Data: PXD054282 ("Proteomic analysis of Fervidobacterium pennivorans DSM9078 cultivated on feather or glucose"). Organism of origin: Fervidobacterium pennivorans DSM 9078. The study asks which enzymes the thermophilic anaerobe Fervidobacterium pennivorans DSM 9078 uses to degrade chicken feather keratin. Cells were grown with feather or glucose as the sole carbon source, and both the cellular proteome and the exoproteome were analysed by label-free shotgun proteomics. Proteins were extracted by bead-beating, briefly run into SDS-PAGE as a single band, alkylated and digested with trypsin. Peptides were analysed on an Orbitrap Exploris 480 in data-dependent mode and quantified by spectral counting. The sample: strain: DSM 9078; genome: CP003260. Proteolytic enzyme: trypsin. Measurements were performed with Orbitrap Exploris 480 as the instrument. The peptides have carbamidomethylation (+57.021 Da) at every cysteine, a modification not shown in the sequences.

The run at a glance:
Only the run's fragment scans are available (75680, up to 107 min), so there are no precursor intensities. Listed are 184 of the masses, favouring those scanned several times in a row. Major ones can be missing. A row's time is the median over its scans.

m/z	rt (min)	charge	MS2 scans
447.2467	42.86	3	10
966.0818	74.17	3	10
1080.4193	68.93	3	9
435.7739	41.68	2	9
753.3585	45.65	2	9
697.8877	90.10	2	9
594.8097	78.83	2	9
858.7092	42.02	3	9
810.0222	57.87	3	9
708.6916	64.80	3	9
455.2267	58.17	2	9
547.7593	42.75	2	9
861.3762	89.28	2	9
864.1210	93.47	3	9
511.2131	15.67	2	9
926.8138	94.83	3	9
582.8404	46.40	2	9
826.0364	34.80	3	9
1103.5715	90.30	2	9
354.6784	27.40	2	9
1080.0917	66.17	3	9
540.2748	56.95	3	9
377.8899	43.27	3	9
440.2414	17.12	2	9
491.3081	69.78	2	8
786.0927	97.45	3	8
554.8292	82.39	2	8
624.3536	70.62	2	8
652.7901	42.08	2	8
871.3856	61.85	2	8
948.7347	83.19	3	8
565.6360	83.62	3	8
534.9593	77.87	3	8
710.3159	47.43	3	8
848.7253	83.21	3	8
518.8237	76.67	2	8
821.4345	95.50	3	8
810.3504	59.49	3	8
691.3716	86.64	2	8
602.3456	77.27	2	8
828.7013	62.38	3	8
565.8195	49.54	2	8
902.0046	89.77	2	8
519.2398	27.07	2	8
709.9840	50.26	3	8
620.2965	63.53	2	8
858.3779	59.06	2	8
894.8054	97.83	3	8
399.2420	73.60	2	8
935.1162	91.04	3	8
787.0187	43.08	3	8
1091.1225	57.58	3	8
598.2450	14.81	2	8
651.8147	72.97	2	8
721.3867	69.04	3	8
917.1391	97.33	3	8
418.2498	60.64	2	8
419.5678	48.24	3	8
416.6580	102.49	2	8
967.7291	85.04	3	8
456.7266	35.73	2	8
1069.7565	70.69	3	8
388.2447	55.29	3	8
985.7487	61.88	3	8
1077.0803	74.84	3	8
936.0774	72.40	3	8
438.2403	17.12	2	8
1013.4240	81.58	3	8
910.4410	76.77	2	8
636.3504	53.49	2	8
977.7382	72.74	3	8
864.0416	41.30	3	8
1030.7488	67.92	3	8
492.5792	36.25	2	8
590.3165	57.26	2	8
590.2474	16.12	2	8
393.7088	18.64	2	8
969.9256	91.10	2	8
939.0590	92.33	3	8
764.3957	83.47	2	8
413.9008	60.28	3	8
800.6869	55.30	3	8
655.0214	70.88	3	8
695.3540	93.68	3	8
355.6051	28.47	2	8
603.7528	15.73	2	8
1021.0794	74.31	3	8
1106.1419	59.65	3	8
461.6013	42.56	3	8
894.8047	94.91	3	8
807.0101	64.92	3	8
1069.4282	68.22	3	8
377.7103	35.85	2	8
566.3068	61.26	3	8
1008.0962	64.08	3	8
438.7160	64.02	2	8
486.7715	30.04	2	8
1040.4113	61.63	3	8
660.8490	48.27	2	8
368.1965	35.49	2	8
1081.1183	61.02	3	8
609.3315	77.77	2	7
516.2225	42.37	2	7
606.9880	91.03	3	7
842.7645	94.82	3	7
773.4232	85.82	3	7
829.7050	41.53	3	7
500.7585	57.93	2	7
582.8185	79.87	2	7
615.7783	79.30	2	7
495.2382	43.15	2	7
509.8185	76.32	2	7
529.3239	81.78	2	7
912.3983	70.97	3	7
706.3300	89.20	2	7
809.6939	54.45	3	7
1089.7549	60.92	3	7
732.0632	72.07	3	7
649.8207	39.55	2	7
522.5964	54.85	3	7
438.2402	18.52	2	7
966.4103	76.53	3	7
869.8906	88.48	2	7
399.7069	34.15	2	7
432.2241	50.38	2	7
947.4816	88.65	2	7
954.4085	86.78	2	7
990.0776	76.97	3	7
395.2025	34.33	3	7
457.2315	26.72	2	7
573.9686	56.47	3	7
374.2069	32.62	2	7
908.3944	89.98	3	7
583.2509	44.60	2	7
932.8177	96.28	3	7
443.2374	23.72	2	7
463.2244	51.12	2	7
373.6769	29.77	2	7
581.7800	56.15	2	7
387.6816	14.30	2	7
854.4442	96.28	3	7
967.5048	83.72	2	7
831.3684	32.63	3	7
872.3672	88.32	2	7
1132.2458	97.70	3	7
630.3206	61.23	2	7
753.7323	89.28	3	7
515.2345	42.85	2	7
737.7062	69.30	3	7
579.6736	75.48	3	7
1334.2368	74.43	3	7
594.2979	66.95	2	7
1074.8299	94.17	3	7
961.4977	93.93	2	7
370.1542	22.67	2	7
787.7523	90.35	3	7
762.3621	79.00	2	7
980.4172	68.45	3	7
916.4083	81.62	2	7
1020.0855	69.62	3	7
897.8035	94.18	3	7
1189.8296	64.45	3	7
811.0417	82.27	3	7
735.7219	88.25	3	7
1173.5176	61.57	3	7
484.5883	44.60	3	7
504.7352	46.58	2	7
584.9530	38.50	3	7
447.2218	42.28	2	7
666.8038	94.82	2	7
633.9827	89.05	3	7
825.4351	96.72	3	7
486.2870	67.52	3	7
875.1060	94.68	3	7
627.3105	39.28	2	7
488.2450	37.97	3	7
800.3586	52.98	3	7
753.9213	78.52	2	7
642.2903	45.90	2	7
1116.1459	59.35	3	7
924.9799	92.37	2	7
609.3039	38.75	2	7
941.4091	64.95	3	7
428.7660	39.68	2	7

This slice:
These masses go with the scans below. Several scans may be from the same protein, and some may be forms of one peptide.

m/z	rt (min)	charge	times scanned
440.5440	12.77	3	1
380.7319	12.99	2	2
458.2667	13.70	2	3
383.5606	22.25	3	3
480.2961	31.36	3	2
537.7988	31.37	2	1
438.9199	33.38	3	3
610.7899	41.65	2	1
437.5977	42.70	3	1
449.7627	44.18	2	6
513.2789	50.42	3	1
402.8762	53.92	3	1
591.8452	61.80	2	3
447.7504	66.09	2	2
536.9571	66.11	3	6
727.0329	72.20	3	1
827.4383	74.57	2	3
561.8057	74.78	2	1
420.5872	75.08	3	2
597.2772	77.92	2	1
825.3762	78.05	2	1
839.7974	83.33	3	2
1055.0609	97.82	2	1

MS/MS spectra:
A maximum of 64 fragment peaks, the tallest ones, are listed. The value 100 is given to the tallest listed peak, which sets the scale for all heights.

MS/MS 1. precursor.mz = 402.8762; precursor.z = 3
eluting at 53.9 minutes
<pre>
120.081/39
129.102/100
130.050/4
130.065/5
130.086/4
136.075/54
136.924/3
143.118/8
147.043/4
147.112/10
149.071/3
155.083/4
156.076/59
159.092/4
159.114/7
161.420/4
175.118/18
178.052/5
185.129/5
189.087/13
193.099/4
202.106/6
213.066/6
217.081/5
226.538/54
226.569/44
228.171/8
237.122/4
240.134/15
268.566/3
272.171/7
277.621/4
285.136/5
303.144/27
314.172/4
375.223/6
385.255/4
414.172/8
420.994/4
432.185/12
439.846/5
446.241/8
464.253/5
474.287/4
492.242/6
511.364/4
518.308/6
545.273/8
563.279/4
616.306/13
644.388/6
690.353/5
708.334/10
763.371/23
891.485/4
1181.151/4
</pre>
Peptide matches:
1. VSEKFALEFH: very high
Protein: Phosphate propanoyltransferase (Ferpe_1605, H9UDS1)
Marked peaks:
| m/z | ion |
|---|---|
| 156.076 | y1 |
| 120.081 | imm F |
| 303.144 | y2 |
| 763.371 | y6 |
| 616.306 | y5 |
| 432.185 | y3 |
| 545.273 | y4 |
| 414.172 | y3-H2O |
| 446.241 | y7²⁺ |
| 159.114 | a2 |
| 492.242 | int. SEKF |
| 285.136 | y2-H2O |
| 891.485 | y7 |
| 314.172 | int. ALE |

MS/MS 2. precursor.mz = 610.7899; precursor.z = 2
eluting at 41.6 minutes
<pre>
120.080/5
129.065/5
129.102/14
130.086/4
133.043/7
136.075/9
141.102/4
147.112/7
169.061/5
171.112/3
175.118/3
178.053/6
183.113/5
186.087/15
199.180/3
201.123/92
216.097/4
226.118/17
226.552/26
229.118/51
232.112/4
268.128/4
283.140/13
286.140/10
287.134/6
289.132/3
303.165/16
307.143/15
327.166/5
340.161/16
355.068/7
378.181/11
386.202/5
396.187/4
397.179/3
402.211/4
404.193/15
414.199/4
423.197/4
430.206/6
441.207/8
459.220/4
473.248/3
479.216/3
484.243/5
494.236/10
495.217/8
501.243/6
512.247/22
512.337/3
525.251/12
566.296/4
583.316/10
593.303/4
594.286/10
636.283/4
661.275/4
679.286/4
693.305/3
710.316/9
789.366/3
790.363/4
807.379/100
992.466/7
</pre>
Peptide matches:
1. DLGQPGQFACK: very high
Protein: Phosphate propanoyltransferase (Ferpe_1605, H9UDS1)
Marked peaks:
| m/z | ion |
|---|---|
| 807.379 | y7 |
| 201.123 | a2 |
| 229.118 | b2 |
| 226.118 | int. QP |
| 340.161 | int. GQPG |
| 307.143 | y2 |
| 186.087 | int. GQ |
| 404.193 | y7²⁺ |
| 129.102 | y1-H2O |
| 283.140 | int. GQP |
| 525.251 | y4 |
| 378.181 | y3 |
| 286.140 | b3 |
| 147.112 | y1 |
| 992.466 | y9 |
| 133.043 | imm C(cam) |
| 430.206 | int. PGQF |
| 501.243 | int. PGQFA |
| 120.080 | imm F |
| 386.202 | a4 |
| 636.283 | y5-NH3 |
| 661.275 | int. PGQFAC |
| 414.199 | b4 |
| 790.363 | y7-NH3 |
| 396.187 | b4-H2O |
| 268.128 | b3-H2O |
| 130.086 | y1-NH3 |
| 693.305 | y6-NH3 |
| 171.112 | int. LG |
| 289.132 | y2-H2O |

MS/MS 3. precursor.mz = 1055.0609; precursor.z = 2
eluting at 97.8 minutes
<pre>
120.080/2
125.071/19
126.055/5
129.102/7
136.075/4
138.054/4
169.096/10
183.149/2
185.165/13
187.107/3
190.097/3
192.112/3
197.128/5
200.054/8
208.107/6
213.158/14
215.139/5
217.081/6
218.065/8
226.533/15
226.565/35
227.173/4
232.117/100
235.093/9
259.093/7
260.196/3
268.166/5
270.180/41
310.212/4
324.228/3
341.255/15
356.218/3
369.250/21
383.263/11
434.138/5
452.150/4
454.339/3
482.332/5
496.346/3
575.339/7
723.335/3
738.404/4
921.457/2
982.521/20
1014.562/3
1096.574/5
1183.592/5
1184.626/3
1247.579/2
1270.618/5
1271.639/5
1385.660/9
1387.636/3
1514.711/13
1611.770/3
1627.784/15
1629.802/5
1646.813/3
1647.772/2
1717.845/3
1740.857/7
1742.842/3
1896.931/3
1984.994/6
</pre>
Peptide matches:
1. VIGVILEDSSNPFYSEVLK: very high
Protein: Transcriptional regulator (Ferpe_0847, H9UBS0)
Marked peaks:
| m/z | ion |
|---|---|
| 270.180 | b3 |
| 369.250 | b4 |
| 982.521 | y8 |
| 1627.784 | y14 |
| 341.255 | y3-H2O |
| 213.158 | b2 |
| 185.165 | a2 |
| 1514.711 | y13 |
| 383.263 | int. IGVI |
| 1385.660 | y12 |
| 575.339 | y5 |
| 1740.857 | y15 |
| 129.102 | y1-H2O |
| 1096.574 | y9 |
| 1270.618 | y11 |
| 1183.592 | y10 |
| 482.332 | b5 |
| 738.404 | y6 |
| 136.075 | imm Y |
| 260.196 | y2 |
| 454.339 | a5 |
| 1896.931 | y17 |
| 356.218 | int. ILE |
| 723.335 | int. PFYSEV |
| 120.080 | imm F |

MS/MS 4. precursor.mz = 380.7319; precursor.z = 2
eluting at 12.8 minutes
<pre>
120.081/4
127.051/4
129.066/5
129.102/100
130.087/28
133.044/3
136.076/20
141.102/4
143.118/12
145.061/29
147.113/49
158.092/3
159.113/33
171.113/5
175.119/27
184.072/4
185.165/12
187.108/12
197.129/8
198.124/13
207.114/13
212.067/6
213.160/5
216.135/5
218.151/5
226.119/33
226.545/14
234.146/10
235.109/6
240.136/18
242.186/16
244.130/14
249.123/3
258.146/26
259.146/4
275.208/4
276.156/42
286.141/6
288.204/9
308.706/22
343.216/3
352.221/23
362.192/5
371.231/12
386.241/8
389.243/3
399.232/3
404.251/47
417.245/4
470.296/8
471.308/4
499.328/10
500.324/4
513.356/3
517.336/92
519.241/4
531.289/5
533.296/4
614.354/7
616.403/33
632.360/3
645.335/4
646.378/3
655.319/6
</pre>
Peptide matches:
1. GSVIKEK: very high
Protein: Phosphate propanoyltransferase (Ferpe_1605, H9UDS1)
Marked peaks:
| m/z | ion |
|---|---|
| 129.102 | y1-H2O |
| 517.336 | y4 |
| 147.113 | y1 |
| 404.251 | y3 |
| 276.156 | y2 |
| 226.119 | b3-H2O |
| 616.403 | y5 |
| 159.113 | int. SV-CO |
| 145.061 | b2 |
| 130.087 | y1-NH3 |
| 258.146 | y2-H2O |
| 352.221 | y6²⁺ |
| 308.706 | y5²⁺ |
| 242.186 | int. IK |
| 244.130 | b3 |
| 185.165 | int. VI-CO |
| 187.108 | int. SV |
| 371.231 | int. IKE |
| 499.328 | y4-H2O |
| 386.241 | y3-H2O |
| 470.296 | int. VIKE |
| 614.354 | b6 |
| 216.135 | a3 |
| 213.160 | int. VI |
| 127.051 | b2-H2O |
| 343.216 | y6-H2O²⁺ |

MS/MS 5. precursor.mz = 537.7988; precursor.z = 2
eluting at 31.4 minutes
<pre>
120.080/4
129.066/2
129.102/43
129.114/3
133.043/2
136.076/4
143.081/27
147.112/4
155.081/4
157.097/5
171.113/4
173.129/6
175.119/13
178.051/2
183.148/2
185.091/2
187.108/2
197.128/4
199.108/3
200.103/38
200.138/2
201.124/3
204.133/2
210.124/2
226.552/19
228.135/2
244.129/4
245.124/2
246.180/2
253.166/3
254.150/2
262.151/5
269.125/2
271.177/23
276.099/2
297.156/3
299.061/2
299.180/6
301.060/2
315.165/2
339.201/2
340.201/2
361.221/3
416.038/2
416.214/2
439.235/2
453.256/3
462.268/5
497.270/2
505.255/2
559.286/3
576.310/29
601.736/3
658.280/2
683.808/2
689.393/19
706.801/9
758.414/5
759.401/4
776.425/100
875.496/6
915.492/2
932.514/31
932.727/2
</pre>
Peptide matches:
1. AAGVSINTVSR: very high
Protein: Transcriptional regulator (Ferpe_0847, H9UBS0)
Marked peaks:
| m/z | ion |
|---|---|
| 776.425 | y7 |
| 129.102 | int. GV-CO |
| 200.103 | b3 |
| 932.514 | y9 |
| 576.310 | y5 |
| 143.081 | b2 |
| 689.393 | y6 |
| 175.119 | y1 |
| 173.129 | int. SI-CO |
| 875.496 | y8 |
| 462.268 | y4 |
| 758.414 | y7-H2O |
| 157.097 | int. GV |
| 262.151 | y2 |
| 759.401 | y7-NH3 |
| 244.129 | int. GVS |
| 559.286 | y5-NH3 |
| 201.124 | int. SI |
| 297.156 | int. SIN-H2O |
| 361.221 | y3 |
| 129.114 | imm R |
| 915.492 | y9-NH3 |
| 315.165 | int. SIN |
| 200.138 | int. IN-CO |
| 129.066 | int. AG |
| 245.124 | y2-NH3 |
| 228.135 | int. IN |
| 187.108 | int. VS |
| 416.214 | int. SINT |

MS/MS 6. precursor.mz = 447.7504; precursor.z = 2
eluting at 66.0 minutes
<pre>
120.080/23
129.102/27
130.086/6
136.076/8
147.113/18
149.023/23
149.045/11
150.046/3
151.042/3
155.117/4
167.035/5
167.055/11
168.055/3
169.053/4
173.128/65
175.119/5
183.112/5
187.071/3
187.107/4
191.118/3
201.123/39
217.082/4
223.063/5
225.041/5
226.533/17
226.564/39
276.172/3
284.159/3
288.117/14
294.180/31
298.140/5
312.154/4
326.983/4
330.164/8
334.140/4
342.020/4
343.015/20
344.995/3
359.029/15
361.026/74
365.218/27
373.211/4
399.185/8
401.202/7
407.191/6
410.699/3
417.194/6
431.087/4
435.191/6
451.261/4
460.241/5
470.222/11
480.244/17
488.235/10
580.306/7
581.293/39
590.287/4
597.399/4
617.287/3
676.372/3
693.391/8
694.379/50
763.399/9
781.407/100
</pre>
Peptide matches:
1. ISLTDAFK: very high
Protein: Phosphate propanoyltransferase (Ferpe_1605, H9UDS1)
Marked peaks:
| m/z | ion |
|---|---|
| 781.407 | y7 |
| 173.128 | a2 |
| 694.379 | y6 |
| 201.123 | b2 |
| 581.293 | y5 |
| 294.180 | y2 |
| 365.218 | y3 |
| 129.102 | y1-H2O |
| 120.080 | imm F |
| 147.113 | y1 |
| 480.244 | y4 |
| 288.117 | int. TDA |
| 763.399 | y7-H2O |
| 330.164 | int. LTD |
| 401.202 | int. LTDA |
| 130.086 | y1-NH3 |
| 417.194 | int. SLTD |
| 183.112 | b2-H2O |
| 217.082 | int. TD |
| 312.154 | int. LTD-H2O |
| 334.140 | int. DAF |
| 676.372 | y6-H2O |
| 276.172 | y2-H2O |
| 187.071 | int. DA |

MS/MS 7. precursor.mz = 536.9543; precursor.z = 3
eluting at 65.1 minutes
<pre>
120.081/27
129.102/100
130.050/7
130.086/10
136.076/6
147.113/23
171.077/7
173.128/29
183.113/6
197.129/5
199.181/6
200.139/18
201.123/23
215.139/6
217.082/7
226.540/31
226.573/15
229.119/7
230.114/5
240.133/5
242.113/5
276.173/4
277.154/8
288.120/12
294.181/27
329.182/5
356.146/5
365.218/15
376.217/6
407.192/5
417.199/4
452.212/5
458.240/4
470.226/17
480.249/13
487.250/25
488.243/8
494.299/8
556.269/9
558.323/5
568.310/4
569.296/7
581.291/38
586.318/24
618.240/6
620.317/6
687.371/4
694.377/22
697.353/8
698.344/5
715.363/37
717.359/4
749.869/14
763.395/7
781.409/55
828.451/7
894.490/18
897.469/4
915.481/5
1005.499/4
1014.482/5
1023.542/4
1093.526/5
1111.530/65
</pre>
Against scan 6, this peptide measures about 714.35 Da heavier. Recurring here: scan 6's y1, y2, y3, y4, y5, y6 and y7. Shifted by that mass: scan 6's b2 to 915.481 (b8 here).
Peptide matches:
1. KETQVEISLTDAFK: very high
Protein: Phosphate propanoyltransferase (Ferpe_1605, H9UDS1)
Marked peaks:
| m/z | ion |
|---|---|
| 129.102 | y1-H2O |
| 781.409 | y7 |
| 581.291 | y5 |
| 715.363 | b6 |
| 173.128 | int. IS-CO |
| 294.181 | y2 |
| 120.081 | imm F |
| 487.250 | b4 |
| 586.318 | b5 |
| 201.123 | int. IS |
| 147.113 | y1 |
| 694.377 | y6 |
| 894.490 | y8 |
| 470.226 | b4-NH3 |
| 365.218 | y3 |
| 480.249 | y4 |
| 288.120 | int. TDA |
| 130.086 | y1-NH3 |
| 277.154 | y2-NH3 |
| 697.353 | b6-H2O |
| 569.296 | b5-NH3 |
| 217.082 | int. TD |
| 229.119 | int. VE |
| 763.395 | y7-H2O |
| 828.451 | b7 |
| 215.139 | int. LT |
| 183.113 | y3²⁺ |
| 240.133 | b2-H2O |
| 230.114 | int. TQ |
| 558.323 | a5 |
| 915.481 | b8 |
| 698.344 | b6-NH3 |
| 197.129 | int. LT-H2O |
| 329.182 | int. TQV |
| 458.240 | b8²⁺ |
| 568.310 | b5-H2O |
| 897.469 | b8-H2O |
| 417.199 | int. SLTD |
| 1023.542 | y9 |
| 687.371 | a6 |
| 276.173 | y2-H2O |

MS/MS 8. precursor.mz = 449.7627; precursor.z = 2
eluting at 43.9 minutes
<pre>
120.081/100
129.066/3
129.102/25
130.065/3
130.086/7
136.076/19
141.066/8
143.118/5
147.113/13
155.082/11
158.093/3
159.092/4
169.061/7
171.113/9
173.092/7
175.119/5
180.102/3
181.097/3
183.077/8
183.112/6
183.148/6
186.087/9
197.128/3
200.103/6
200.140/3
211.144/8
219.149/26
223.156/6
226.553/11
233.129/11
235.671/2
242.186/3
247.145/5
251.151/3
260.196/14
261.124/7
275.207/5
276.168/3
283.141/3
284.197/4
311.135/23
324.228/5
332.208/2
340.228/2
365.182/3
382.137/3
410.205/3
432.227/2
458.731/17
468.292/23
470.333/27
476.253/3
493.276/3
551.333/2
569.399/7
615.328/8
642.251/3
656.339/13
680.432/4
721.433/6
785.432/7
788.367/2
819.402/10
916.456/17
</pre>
Peptide matches:
1. LGIM[Oxidation]PPVR: high
Protein: Phosphate propanoyltransferase (Ferpe_1605, H9UDS1)
Marked peaks:
| m/z | ion |
|---|---|
| 468.292 | y4 |
| 171.113 | b2 |
| 615.328 | y5 |
| 785.432 | y7 |
| 721.433 | y7-CH4SO |
| 143.118 | a2 |
| 175.119 | y1 |
| 284.197 | b3 |
| 158.093 | y1-NH3 |
| 551.333 | y5-CH4SO |

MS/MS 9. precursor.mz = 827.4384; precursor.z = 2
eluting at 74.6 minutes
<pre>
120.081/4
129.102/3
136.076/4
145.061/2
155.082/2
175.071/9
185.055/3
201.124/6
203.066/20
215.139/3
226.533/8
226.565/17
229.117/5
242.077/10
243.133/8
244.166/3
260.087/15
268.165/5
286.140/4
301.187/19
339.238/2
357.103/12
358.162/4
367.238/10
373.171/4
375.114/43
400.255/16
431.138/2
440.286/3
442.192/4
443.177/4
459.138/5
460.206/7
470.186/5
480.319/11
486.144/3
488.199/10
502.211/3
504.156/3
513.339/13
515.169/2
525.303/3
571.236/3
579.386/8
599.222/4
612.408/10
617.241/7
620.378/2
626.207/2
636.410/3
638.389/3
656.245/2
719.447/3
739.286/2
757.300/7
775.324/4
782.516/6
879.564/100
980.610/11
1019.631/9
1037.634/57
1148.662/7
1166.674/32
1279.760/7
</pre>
Peptide matches:
1. DSGDLEGTPGIVIVGPK: very high
Protein: Phosphate propanoyltransferase (Ferpe_1605, H9UDS1)
Marked peaks:
| m/z | ion |
|---|---|
| 879.564 | y9 |
| 1037.634 | y11 |
| 375.114 | b4 |
| 1166.674 | y12 |
| 203.066 | b2 |
| 301.187 | y3 |
| 400.255 | y4 |
| 260.087 | b3 |
| 513.339 | y5 |
| 357.103 | b4-H2O |
| 980.610 | y10 |
| 480.319 | int. PGIVI |
| 488.199 | b5 |
| 242.077 | b3-H2O |
| 612.408 | y6 |
| 175.071 | a2 |
| 1019.631 | y11-H2O |
| 243.133 | int. LE |
| 579.386 | int. PGIVIV |
| 1148.662 | y12-H2O |
| 460.206 | a5 |
| 617.241 | b6 |
| 757.300 | b8-H2O |
| 1279.760 | y13 |
| 782.516 | y8 |
| 201.124 | int. DL-CO |
| 470.186 | b5-H2O |
| 268.165 | int. PGI |
| 229.117 | int. DL |
| 286.140 | int. GDL |
| 373.171 | int. SGDL |
| 358.162 | int. DLE |
| 440.286 | y9²⁺ |
| 244.166 | y2 |
| 215.139 | int. LE-CO |
| 185.055 | b2-H2O |
| 129.102 | y1-H2O |
| 145.061 | int. SG |
| 155.082 | int. PG |
| 656.245 | b7-H2O |

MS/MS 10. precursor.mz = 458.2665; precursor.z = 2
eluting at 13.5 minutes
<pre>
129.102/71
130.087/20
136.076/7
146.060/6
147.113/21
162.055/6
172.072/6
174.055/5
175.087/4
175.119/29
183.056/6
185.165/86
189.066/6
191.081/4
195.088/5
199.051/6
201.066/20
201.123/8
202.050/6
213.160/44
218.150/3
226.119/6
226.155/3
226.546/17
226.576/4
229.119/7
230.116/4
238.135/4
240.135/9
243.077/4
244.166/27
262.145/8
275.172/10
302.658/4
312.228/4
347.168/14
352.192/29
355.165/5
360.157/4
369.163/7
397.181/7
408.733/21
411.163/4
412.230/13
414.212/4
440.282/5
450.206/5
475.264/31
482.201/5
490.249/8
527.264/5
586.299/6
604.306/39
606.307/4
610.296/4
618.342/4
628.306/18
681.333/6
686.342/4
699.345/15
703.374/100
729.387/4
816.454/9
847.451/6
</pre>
Peptide matches:
1. VIVEKGDR: very high
Protein: Phosphate propanoyltransferase (Ferpe_1605, H9UDS1)
Marked peaks:
| m/z | ion |
|---|---|
| 703.374 | y6 |
| 185.165 | a2 |
| 213.160 | b2 |
| 604.306 | y5 |
| 475.264 | y4 |
| 175.119 | y1 |
| 352.192 | y6²⁺ |
| 408.733 | y7²⁺ |
| 347.168 | y3 |
| 816.454 | y7 |
| 201.123 | int. VE-CO |
| 229.119 | int. VE |
| 586.299 | y5-H2O |
| 238.135 | y4²⁺ |
| 686.342 | y6-NH3 |
| 312.228 | b3 |
| 302.658 | y5²⁺ |

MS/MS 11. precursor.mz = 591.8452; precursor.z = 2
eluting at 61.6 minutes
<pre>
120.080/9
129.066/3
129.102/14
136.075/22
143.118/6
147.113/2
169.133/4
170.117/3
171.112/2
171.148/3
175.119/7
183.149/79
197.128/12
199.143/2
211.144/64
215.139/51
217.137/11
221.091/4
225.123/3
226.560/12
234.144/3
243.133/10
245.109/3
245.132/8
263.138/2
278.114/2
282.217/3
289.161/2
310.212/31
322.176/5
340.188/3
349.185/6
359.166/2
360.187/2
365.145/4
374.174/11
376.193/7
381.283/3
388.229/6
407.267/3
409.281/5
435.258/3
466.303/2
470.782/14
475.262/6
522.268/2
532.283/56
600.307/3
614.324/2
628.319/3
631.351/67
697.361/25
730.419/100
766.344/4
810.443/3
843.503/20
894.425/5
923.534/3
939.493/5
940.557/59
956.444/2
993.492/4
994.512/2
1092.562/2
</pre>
Peptide matches:
1. EIPIVVGVSNR: very high
Protein: Phosphate propanoyltransferase (Ferpe_1605, H9UDS1)
Marked peaks:
| m/z | ion |
|---|---|
| 730.419 | y7 |
| 183.149 | int. IP-CO |
| 631.351 | y6 |
| 211.144 | int. IP |
| 940.557 | y9 |
| 532.283 | y5 |
| 215.139 | a2 |
| 310.212 | int. PIV |
| 843.503 | y8 |
| 470.782 | y9²⁺ |
| 243.133 | b2 |
| 175.119 | y1 |
| 376.193 | y3 |
| 475.262 | y4 |
| 322.176 | b3-H2O |
| 409.281 | int. PIVV |
| 340.188 | b3 |
| 435.258 | b4-H2O |
| 225.123 | b2-H2O |
| 923.534 | y9-NH3 |
| 171.148 | int. VV-CO |
| 289.161 | y2 |
| 199.143 | int. VV |
| 466.303 | int. PIVVG |
| 359.166 | y3-NH3 |
| 614.324 | y6-NH3 |
Probably co-isolated: MLEIPPDVGGR [z=2] - b2 245.132, b3 374.174, y4 388.229, y6 600.307, y7 697.361, y8 810.443, y9 939.493

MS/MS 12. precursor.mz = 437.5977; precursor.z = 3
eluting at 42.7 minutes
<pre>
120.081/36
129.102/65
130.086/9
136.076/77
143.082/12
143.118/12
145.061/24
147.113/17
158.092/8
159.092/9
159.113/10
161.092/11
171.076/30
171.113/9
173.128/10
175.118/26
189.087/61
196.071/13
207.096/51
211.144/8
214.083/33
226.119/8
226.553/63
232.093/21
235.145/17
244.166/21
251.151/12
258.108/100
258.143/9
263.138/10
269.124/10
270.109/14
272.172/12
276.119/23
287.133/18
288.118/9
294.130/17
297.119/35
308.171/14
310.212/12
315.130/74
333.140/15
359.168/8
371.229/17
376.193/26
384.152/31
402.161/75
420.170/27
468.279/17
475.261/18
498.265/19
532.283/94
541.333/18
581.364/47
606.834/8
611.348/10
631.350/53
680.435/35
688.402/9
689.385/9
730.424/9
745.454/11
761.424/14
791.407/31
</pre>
Compared with scan 11, the neutral mass is about 128.10 Da heavier. Shared peaks include scan 11's y1, y3, y4, y5, y6 and y7. Moved by the same mass: scan 11's b2 to 371.229 (b3 here), b3 to 468.279 (b4 here).
Peptide matches:
1. KEIPIVVGVSNR: very high
Protein: Phosphate propanoyltransferase (Ferpe_1605, H9UDS1)
Marked peaks:
| m/z | ion |
|---|---|
| 532.283 | y5 |
| 631.350 | y6 |
| 581.364 | b5 |
| 680.435 | b6 |
| 175.118 | y1 |
| 376.193 | y3 |
| 475.261 | y4 |
| 468.279 | b4 |
| 371.229 | b3 |
| 310.212 | int. PIV |
| 730.424 | y7 |
| 258.143 | b2 |
| 158.092 | y1-NH3 |
| 359.168 | y3-NH3 |

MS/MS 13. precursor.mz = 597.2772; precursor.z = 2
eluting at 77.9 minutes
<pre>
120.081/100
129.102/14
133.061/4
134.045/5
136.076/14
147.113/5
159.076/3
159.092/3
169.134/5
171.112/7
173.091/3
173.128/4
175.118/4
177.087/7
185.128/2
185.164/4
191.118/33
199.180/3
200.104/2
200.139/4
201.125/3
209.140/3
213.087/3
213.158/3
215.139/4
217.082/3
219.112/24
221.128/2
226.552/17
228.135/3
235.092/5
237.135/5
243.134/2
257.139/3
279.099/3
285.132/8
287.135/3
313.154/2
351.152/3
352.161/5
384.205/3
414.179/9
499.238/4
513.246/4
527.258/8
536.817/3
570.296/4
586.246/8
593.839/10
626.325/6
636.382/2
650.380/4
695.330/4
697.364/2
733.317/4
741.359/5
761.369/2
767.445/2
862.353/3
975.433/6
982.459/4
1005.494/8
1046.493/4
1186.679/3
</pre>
Peptide matches:
1. FALEFHVDTD: very high
Protein: Phosphate propanoyltransferase (Ferpe_1605, H9UDS1)
Marked peaks:
| m/z | ion |
|---|---|
| 120.081 | imm F |
| 191.118 | a2 |
| 219.112 | b2 |
| 414.179 | int. EFH |
| 586.246 | y5 |
| 285.132 | int. FH |
| 527.258 | int. LEFH |
| 975.433 | y8 |
| 237.135 | int. HV |
| 235.092 | y2 |
| 134.045 | y1 |
| 352.161 | int. HVD |
| 215.139 | int. LE-CO |
| 1046.493 | y9 |
| 733.317 | y6 |
| 513.246 | int. EFHV |
| 862.353 | y7 |
| 217.082 | y2-H2O |
| 257.139 | int. FH-CO |
| 384.205 | int. FHV |
| 209.140 | int. HV-CO |
| 243.134 | int. LE |
| 185.128 | int. AL |

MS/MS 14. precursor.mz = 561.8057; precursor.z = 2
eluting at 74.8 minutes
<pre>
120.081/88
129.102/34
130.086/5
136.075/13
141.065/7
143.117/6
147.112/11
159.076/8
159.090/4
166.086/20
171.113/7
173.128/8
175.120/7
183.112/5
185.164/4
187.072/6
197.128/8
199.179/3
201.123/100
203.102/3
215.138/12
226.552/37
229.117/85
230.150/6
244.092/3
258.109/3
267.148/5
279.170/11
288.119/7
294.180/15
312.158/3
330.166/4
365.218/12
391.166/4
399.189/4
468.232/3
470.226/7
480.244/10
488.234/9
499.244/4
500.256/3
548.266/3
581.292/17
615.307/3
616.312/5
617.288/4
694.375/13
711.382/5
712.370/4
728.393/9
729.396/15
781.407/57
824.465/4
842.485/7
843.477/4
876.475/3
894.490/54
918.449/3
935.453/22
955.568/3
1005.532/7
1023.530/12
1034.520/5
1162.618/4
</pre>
Against scan 6, this peptide measures about 228.11 Da heavier. Recurring here: that scan's y1, y2, y3, y4, y5, y6 and y7.
Peptide matches:
1. VEISLTDAFK: very high
Protein: Phosphate propanoyltransferase (Ferpe_1605, H9UDS1)
Marked peaks:
| m/z | ion |
|---|---|
| 201.123 | a2 |
| 120.081 | imm F |
| 229.117 | b2 |
| 781.407 | y7 |
| 894.490 | y8 |
| 129.102 | y1-H2O |
| 581.292 | y5 |
| 294.180 | y2 |
| 694.375 | y6 |
| 1023.530 | y9 |
| 215.138 | int. LT |
| 365.218 | y3 |
| 147.112 | y1 |
| 480.244 | y4 |
| 159.076 | int. DA-CO |
| 197.128 | int. LT-H2O |
| 288.119 | int. TDA |
| 1005.532 | y9-H2O |
| 187.072 | int. DA |
| 130.086 | y1-NH3 |
| 330.166 | int. EIS |
| 876.475 | y8-H2O |

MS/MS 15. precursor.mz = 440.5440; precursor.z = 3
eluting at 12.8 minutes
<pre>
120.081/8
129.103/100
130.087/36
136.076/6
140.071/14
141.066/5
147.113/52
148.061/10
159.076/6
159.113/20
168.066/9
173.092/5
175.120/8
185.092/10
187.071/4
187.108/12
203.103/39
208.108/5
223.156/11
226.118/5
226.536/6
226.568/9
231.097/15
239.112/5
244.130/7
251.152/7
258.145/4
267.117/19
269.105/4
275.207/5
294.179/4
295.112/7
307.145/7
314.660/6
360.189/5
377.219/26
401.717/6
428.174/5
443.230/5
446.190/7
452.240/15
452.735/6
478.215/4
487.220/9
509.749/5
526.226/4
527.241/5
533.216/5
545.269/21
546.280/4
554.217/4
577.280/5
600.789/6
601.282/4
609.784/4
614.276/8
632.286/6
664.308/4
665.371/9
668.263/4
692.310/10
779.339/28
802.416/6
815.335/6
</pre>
Peptide matches:
1. HIHMHTTDAEK: high
Protein: Phosphate propanoyltransferase (Ferpe_1605, H9UDS1)
Marked peaks:
| m/z | ion |
|---|---|
| 129.103 | y1-H2O |
| 147.113 | y1 |
| 130.087 | y1-NH3 |
| 223.156 | a2 |
| 487.220 | b8²⁺ |
| 251.152 | b2 |
| 258.145 | y2-H2O |
| 664.308 | y6 |
| 526.226 | y9-H2O²⁺ |
| 478.215 | b8-H2O²⁺ |

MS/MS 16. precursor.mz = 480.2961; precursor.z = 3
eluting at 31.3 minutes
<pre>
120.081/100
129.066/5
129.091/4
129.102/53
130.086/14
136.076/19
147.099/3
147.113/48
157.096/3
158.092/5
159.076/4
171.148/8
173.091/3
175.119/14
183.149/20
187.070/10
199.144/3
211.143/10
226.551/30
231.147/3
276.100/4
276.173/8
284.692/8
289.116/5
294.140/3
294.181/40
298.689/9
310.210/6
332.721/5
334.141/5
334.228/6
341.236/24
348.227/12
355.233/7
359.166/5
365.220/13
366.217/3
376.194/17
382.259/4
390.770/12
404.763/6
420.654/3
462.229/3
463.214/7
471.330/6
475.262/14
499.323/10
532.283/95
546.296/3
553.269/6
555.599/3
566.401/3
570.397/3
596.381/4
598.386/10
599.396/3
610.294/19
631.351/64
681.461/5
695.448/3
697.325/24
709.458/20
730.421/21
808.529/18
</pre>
Compared with scan 12, the neutral mass is about 128.10 Da heavier. Recurring here: that scan's y1, y3, y4, y5, y6 and y7. Moved by the same mass: scan 12's b3 to 499.323 (b4 here), b4 to 596.381 (b5 here), b5 to 709.458 (b6 here), b6 to 808.529 (b7 here).
Peptide matches:
1. KKEIPIVVGVSNR: very high
Protein: Phosphate propanoyltransferase (Ferpe_1605, H9UDS1)
Marked peaks:
| m/z | ion |
|---|---|
| 532.283 | y5 |
| 631.351 | y6 |
| 129.102 | b2²⁺ |
| 730.421 | y7 |
| 709.458 | b6 |
| 808.529 | b7 |
| 376.194 | y3 |
| 175.119 | y1 |
| 475.262 | y4 |
| 499.323 | b4 |
| 298.689 | b5²⁺ |
| 355.233 | b6²⁺ |
| 471.330 | a4 |
| 310.210 | int. PIV |
| 681.461 | a6 |
| 158.092 | y1-NH3 |
| 359.166 | y3-NH3 |
| 596.381 | b5 |

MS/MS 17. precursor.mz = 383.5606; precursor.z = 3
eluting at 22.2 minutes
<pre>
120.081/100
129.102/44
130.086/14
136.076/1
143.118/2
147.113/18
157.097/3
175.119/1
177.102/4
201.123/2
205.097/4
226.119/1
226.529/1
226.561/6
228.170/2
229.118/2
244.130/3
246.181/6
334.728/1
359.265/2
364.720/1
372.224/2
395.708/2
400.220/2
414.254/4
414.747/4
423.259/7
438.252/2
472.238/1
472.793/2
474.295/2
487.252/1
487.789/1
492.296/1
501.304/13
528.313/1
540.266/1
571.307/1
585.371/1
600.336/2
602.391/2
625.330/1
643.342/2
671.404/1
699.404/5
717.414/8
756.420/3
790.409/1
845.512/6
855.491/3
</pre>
Peptide matches:
1. FGVKDKDIVK: very high
Protein: Phosphate propanoyltransferase (Ferpe_1605, H9UDS1)
Marked peaks:
| m/z | ion |
|---|---|
| 120.081 | imm F |
| 129.102 | y1-H2O |
| 147.113 | y1 |
| 130.086 | y1-NH3 |
| 501.304 | y9²⁺ |
| 717.414 | y6 |
| 423.259 | y7²⁺ |
| 845.512 | y7 |
| 246.181 | y2 |
| 699.404 | y6-H2O |
| 414.254 | b4-H2O |
| 414.747 | y7-NH3²⁺ |
| 177.102 | a2 |
| 205.097 | b2 |
| 157.097 | int. GV |
| 244.130 | int. KD |
| 400.220 | int. GVKD |
| 472.793 | y8²⁺ |
| 474.295 | y4 |
| 602.391 | y5 |
| 359.265 | y3 |
| 395.708 | b7²⁺ |
| 372.224 | int. KDK |
| 228.170 | y2-H2O |
| 201.123 | int. DI-CO |
| 229.118 | int. DI |
| 492.296 | y9-H2O²⁺ |
| 790.409 | b7 |
| 472.238 | int. DKDI |
| 487.252 | int. KDKD |

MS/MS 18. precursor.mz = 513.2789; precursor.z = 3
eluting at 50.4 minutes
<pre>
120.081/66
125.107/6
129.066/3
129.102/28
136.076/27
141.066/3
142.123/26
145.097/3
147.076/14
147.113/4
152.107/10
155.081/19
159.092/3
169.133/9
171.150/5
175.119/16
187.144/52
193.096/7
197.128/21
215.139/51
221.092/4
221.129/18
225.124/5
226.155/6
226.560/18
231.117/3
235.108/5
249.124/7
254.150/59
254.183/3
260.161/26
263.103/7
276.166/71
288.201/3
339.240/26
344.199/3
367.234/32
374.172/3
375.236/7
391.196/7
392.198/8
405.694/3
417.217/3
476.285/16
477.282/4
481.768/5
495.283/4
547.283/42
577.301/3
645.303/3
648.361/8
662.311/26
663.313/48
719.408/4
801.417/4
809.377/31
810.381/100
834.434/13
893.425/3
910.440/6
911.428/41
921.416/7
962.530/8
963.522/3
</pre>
Peptide matches:
1. ELGYIKDATATSLR: very high
Protein: Transcriptional regulator (Ferpe_0847, H9UBS0)
Marked peaks:
| m/z | ion |
|---|---|
| 215.139 | a2 |
| 136.076 | imm Y |
| 476.285 | y4 |
| 175.119 | y1 |
| 834.434 | y8 |
| 962.530 | y9 |
| 375.236 | y3 |
| 481.768 | y9²⁺ |
| 225.124 | b2-H2O |
| 719.408 | y7 |
| 801.417 | b7-H2O |
| 288.201 | y2 |
Probably co-isolated: LTFDGVDTR [z=2] - y2 276.166, y3 391.196, y5 547.283, y6 662.311, y7 809.377

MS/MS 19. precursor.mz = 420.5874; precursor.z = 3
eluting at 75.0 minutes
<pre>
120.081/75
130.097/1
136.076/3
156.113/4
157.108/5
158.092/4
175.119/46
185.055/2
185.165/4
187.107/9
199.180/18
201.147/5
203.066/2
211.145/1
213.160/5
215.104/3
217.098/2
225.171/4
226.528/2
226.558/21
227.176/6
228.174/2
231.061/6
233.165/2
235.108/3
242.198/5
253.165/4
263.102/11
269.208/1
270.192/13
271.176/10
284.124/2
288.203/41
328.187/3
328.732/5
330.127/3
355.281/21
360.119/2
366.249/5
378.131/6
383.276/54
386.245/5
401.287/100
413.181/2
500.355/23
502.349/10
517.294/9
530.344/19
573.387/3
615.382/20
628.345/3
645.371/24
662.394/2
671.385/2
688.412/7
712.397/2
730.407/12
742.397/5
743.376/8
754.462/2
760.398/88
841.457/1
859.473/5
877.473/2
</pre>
Peptide matches:
1. RLIFDDVLIR: very high
Protein: Phosphate propanoyltransferase (Ferpe_1605, H9UDS1)
Marked peaks:
| m/z | ion |
|---|---|
| 401.287 | y3 |
| 760.398 | b6 |
| 120.081 | imm F |
| 383.276 | b3 |
| 175.119 | y1 |
| 288.203 | y2 |
| 645.371 | b5 |
| 500.355 | y4 |
| 355.281 | a3 |
| 615.382 | y5 |
| 530.344 | b4 |
| 199.180 | int. LI-CO |
| 270.192 | b2 |
| 730.407 | y6 |
| 263.102 | int. FD |
| 271.176 | y2-NH3 |
| 502.349 | a4 |
| 187.107 | int. DV-CO |
| 743.376 | b6-NH3 |
| 231.061 | int. DD |
| 227.176 | int. LI |
| 378.131 | int. FDD |
| 859.473 | b7 |
| 366.249 | b3-NH3 |
| 201.147 | y3²⁺ |
| 213.160 | int. VL |
| 157.108 | y1-H2O |
| 242.198 | a2 |
| 185.165 | int. VL-CO |
| 253.165 | b2-NH3 |
| 158.092 | y1-NH3 |
| 328.187 | int. DVL |
| 215.104 | int. DV |
| 628.345 | b5-NH3 |
| 235.108 | int. FD-CO |
| 330.127 | int. DDV |
| 877.473 | y7 |
| 203.066 | int. DD-CO |
| 712.397 | y6-H2O |
| 841.457 | b7-H2O |

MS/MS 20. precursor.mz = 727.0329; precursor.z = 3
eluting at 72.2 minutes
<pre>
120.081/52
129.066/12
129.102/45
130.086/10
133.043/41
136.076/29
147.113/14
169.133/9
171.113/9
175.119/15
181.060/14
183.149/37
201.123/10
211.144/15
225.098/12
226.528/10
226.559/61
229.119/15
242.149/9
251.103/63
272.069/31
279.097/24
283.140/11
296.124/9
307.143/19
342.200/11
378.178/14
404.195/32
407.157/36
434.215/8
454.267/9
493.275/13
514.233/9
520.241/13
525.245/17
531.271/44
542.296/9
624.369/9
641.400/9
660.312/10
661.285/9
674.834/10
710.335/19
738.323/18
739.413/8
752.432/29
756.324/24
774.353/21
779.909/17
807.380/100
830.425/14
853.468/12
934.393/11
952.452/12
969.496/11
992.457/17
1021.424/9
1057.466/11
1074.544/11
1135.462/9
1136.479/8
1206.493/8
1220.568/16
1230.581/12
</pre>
Relative to scan 2, this peptide measures about 958.51 Da heavier. Shared peaks include that scan's y1, y2, y3, y4, y7, y7²⁺ and y9.
Peptide matches:
1. DYQLTPIKDLGQPGQFACK: very high
Protein: Phosphate propanoyltransferase (Ferpe_1605, H9UDS1)
Marked peaks:
| m/z | ion |
|---|---|
| 807.380 | y7 |
| 251.103 | a2 |
| 120.081 | imm F |
| 129.102 | y1-H2O |
| 133.043 | imm C(cam) |
| 183.149 | int. PI-CO |
| 407.157 | b3 |
| 404.195 | y7²⁺ |
| 136.076 | imm Y |
| 279.097 | b2 |
| 307.143 | y2 |
| 710.335 | y6 |
| 525.245 | y4 |
| 779.909 | y14²⁺ |
| 992.457 | y9 |
| 1220.568 | y11 |
| 229.119 | int. DL |
| 211.144 | int. PI |
| 147.113 | y1 |
| 378.178 | y3 |
| 830.425 | y15²⁺ |
| 520.241 | b4 |
| 283.140 | int. GQP |
| 1074.544 | b9 |
| 674.834 | y12²⁺ |
| 201.123 | int. DL-CO |
| 130.086 | y1-NH3 |
| 171.113 | int. LG |
| 242.149 | int. QL |
| 454.267 | int. PIKD |
| 624.369 | int. PIKDLG |

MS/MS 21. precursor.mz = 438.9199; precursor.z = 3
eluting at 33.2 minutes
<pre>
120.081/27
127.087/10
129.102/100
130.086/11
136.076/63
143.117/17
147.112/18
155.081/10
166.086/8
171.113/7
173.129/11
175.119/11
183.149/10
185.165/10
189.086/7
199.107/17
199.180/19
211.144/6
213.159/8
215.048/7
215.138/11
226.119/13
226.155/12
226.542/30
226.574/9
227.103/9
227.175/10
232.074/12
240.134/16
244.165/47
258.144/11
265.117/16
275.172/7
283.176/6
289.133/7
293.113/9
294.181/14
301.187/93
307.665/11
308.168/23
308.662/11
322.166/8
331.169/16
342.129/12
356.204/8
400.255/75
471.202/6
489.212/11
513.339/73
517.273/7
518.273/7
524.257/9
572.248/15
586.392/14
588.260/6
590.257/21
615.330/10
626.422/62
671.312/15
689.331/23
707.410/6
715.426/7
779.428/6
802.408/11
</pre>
Peptide matches:
1. ACKETVIIVGPK: very high
Protein: Phosphate propanoyltransferase (Ferpe_1605, H9UDS1)
Marked peaks:
| m/z | ion |
|---|---|
| 129.102 | y1-H2O |
| 301.187 | y3 |
| 400.255 | y4 |
| 513.339 | y5 |
| 626.422 | y6 |
| 244.165 | y2 |
| 689.331 | b6 |
| 590.257 | b5 |
| 199.180 | int. II-CO |
| 147.112 | y1 |
| 240.134 | int. KE-H2O |
| 671.312 | b6-H2O |
| 572.248 | b5-H2O |
| 226.155 | y2-H2O |
| 232.074 | b2 |
| 489.212 | b4 |
| 802.408 | b7 |
| 258.144 | int. KE |
| 130.086 | y1-NH3 |
| 185.165 | int. VI-CO |
| 155.081 | int. GP |
| 127.087 | int. GP-CO |
| 227.175 | int. II |
| 213.159 | int. VI |
| 289.133 | int. CK |
| 471.202 | b4-H2O |
| 283.176 | y3-H2O |

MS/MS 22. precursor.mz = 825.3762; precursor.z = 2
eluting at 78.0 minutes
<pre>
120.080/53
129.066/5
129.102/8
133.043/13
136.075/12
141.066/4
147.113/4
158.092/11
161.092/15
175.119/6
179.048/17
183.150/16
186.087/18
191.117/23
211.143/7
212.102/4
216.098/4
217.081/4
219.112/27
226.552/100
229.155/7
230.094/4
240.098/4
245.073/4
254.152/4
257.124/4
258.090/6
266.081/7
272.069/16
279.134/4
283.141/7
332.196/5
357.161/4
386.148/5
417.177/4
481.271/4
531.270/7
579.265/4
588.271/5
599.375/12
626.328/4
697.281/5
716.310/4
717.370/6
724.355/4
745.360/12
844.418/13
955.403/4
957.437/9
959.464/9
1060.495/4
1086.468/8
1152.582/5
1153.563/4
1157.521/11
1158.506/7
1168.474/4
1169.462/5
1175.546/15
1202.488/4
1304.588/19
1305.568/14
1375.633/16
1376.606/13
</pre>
Peptide matches:
1. FALEFHVDTDEANAA: very high
Protein: Phosphate propanoyltransferase (Ferpe_1605, H9UDS1)
Marked peaks:
| m/z | ion |
|---|---|
| 120.080 | imm F |
| 219.112 | b2 |
| 191.117 | a2 |
| 1304.588 | b11 |
| 1375.633 | b12 |
| 161.092 | y2 |
| 1175.546 | b10 |
| 745.360 | b6 |
| 1157.521 | b10-H2O |
| 959.464 | b8 |
| 717.370 | a6 |
| 588.271 | b10²⁺ |
| 332.196 | b3 |
| 1060.495 | b9 |
| 257.124 | y3-H2O |
| 716.310 | y13²⁺ |
| 579.265 | b10-H2O²⁺ |

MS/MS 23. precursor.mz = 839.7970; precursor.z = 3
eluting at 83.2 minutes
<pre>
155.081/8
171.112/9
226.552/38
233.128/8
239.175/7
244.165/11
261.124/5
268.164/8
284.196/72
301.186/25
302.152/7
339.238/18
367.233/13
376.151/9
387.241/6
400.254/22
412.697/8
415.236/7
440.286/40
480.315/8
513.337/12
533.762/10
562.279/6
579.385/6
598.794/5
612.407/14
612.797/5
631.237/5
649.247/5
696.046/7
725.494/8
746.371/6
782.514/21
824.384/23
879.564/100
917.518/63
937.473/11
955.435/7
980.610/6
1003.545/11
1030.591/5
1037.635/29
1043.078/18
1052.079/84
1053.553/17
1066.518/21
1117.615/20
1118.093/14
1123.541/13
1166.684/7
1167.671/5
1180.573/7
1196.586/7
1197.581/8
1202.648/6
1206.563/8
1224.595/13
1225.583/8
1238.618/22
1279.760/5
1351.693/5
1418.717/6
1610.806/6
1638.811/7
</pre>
Against scan 9, this peptide measures about 863.51 Da heavier. Shared peaks include scan 9's y6, y8, y9, y9²⁺, y10, y11, y12 and y13. Shifted by that mass: that scan's b4 to 1238.618 (b12 here), b5 to 1351.693 (b13 here).
Peptide matches:
1. LGIMPPVRDSGDLEGTPGIVIVGPK: very high
Protein: Phosphate propanoyltransferase (Ferpe_1605, H9UDS1)
Marked peaks:
| m/z | ion |
|---|---|
| 879.564 | y9 |
| 1052.079 | y21²⁺ |
| 284.196 | b3 |
| 440.286 | y9²⁺ |
| 1037.635 | y11 |
| 301.186 | y3 |
| 1238.618 | b12 |
| 400.254 | y4 |
| 782.514 | y8 |
| 1043.078 | y21-H2O²⁺ |
| 612.407 | y6 |
| 367.233 | int. PGIV |
| 513.337 | y5 |
| 244.165 | y2 |
| 1003.545 | y20²⁺ |
| 171.112 | b2 |
| 268.164 | int. PGI |
| 155.081 | int. PG |
| 480.315 | int. PGIVI |
| 725.494 | y7 |
| 1166.684 | y12 |
| 415.236 | b4 |
| 1638.811 | b16 |
| 302.152 | int. GIM |
| 387.241 | a4 |
| 579.385 | int. PGIVIV |
| 1202.648 | y24²⁺ |
| 980.610 | y10 |
| 1351.693 | b13 |
| 1279.760 | y13 |

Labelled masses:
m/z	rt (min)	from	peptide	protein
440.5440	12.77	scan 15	HIHMHTTDAEK	Phosphate propanoyltransferase (H9UDS1)
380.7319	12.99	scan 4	GSVIKEK	Phosphate propanoyltransferase (H9UDS1)
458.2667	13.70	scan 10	VIVEKGDR	Phosphate propanoyltransferase (H9UDS1)
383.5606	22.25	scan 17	FGVKDKDIVK	Phosphate propanoyltransferase (H9UDS1)
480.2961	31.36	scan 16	KKEIPIVVGVSNR	Phosphate propanoyltransferase (H9UDS1)
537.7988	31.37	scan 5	AAGVSINTVSR	Transcriptional regulator (H9UBS0)
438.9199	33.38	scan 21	ACKETVIIVGPK	Phosphate propanoyltransferase (H9UDS1)
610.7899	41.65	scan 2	DLGQPGQFACK	Phosphate propanoyltransferase (H9UDS1)
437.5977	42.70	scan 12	KEIPIVVGVSNR	Phosphate propanoyltransferase (H9UDS1)
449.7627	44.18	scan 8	LGIM[Oxidation]PPVR	Phosphate propanoyltransferase (H9UDS1)
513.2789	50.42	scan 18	ELGYIKDATATSLR	Transcriptional regulator (H9UBS0)
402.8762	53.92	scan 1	VSEKFALEFH	Phosphate propanoyltransferase (H9UDS1)
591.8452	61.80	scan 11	EIPIVVGVSNR	Phosphate propanoyltransferase (H9UDS1)
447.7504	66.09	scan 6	ISLTDAFK	Phosphate propanoyltransferase (H9UDS1)
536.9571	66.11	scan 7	KETQVEISLTDAFK	Phosphate propanoyltransferase (H9UDS1)
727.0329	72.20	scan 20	DYQLTPIKDLGQPGQFACK	Phosphate propanoyltransferase (H9UDS1)
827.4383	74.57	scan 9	DSGDLEGTPGIVIVGPK	Phosphate propanoyltransferase (H9UDS1)
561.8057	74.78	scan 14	VEISLTDAFK	Phosphate propanoyltransferase (H9UDS1)
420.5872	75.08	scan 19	RLIFDDVLIR	Phosphate propanoyltransferase (H9UDS1)
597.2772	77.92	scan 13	FALEFHVDTD	Phosphate propanoyltransferase (H9UDS1)
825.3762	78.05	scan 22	FALEFHVDTDEANAA	Phosphate propanoyltransferase (H9UDS1)
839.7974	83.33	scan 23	LGIMPPVRDSGDLEGTPGIVIVGPK	Phosphate propanoyltransferase (H9UDS1)
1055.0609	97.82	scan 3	VIGVILEDSSNPFYSEVLK	Transcriptional regulator (H9UBS0)

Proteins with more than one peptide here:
- Scans 1, 2, 4, 6, 7, 8, 9, 10, 11, 12, 13, 14, 15, 16, 17, 19, 20, 21, 22 and 23: 20 peptides of Phosphate propanoyltransferase (Ferpe_1605, H9UDS1). These scans cover residues 3-15, 31-58, 72-117 and 125-182 of its 196 residues.
- Scans 3, 5 and 18: 3 peptides of Transcriptional regulator (Ferpe_0847, H9UBS0). These scans cover residues 13-23, 45-58 and 64-82 of its 332 residues.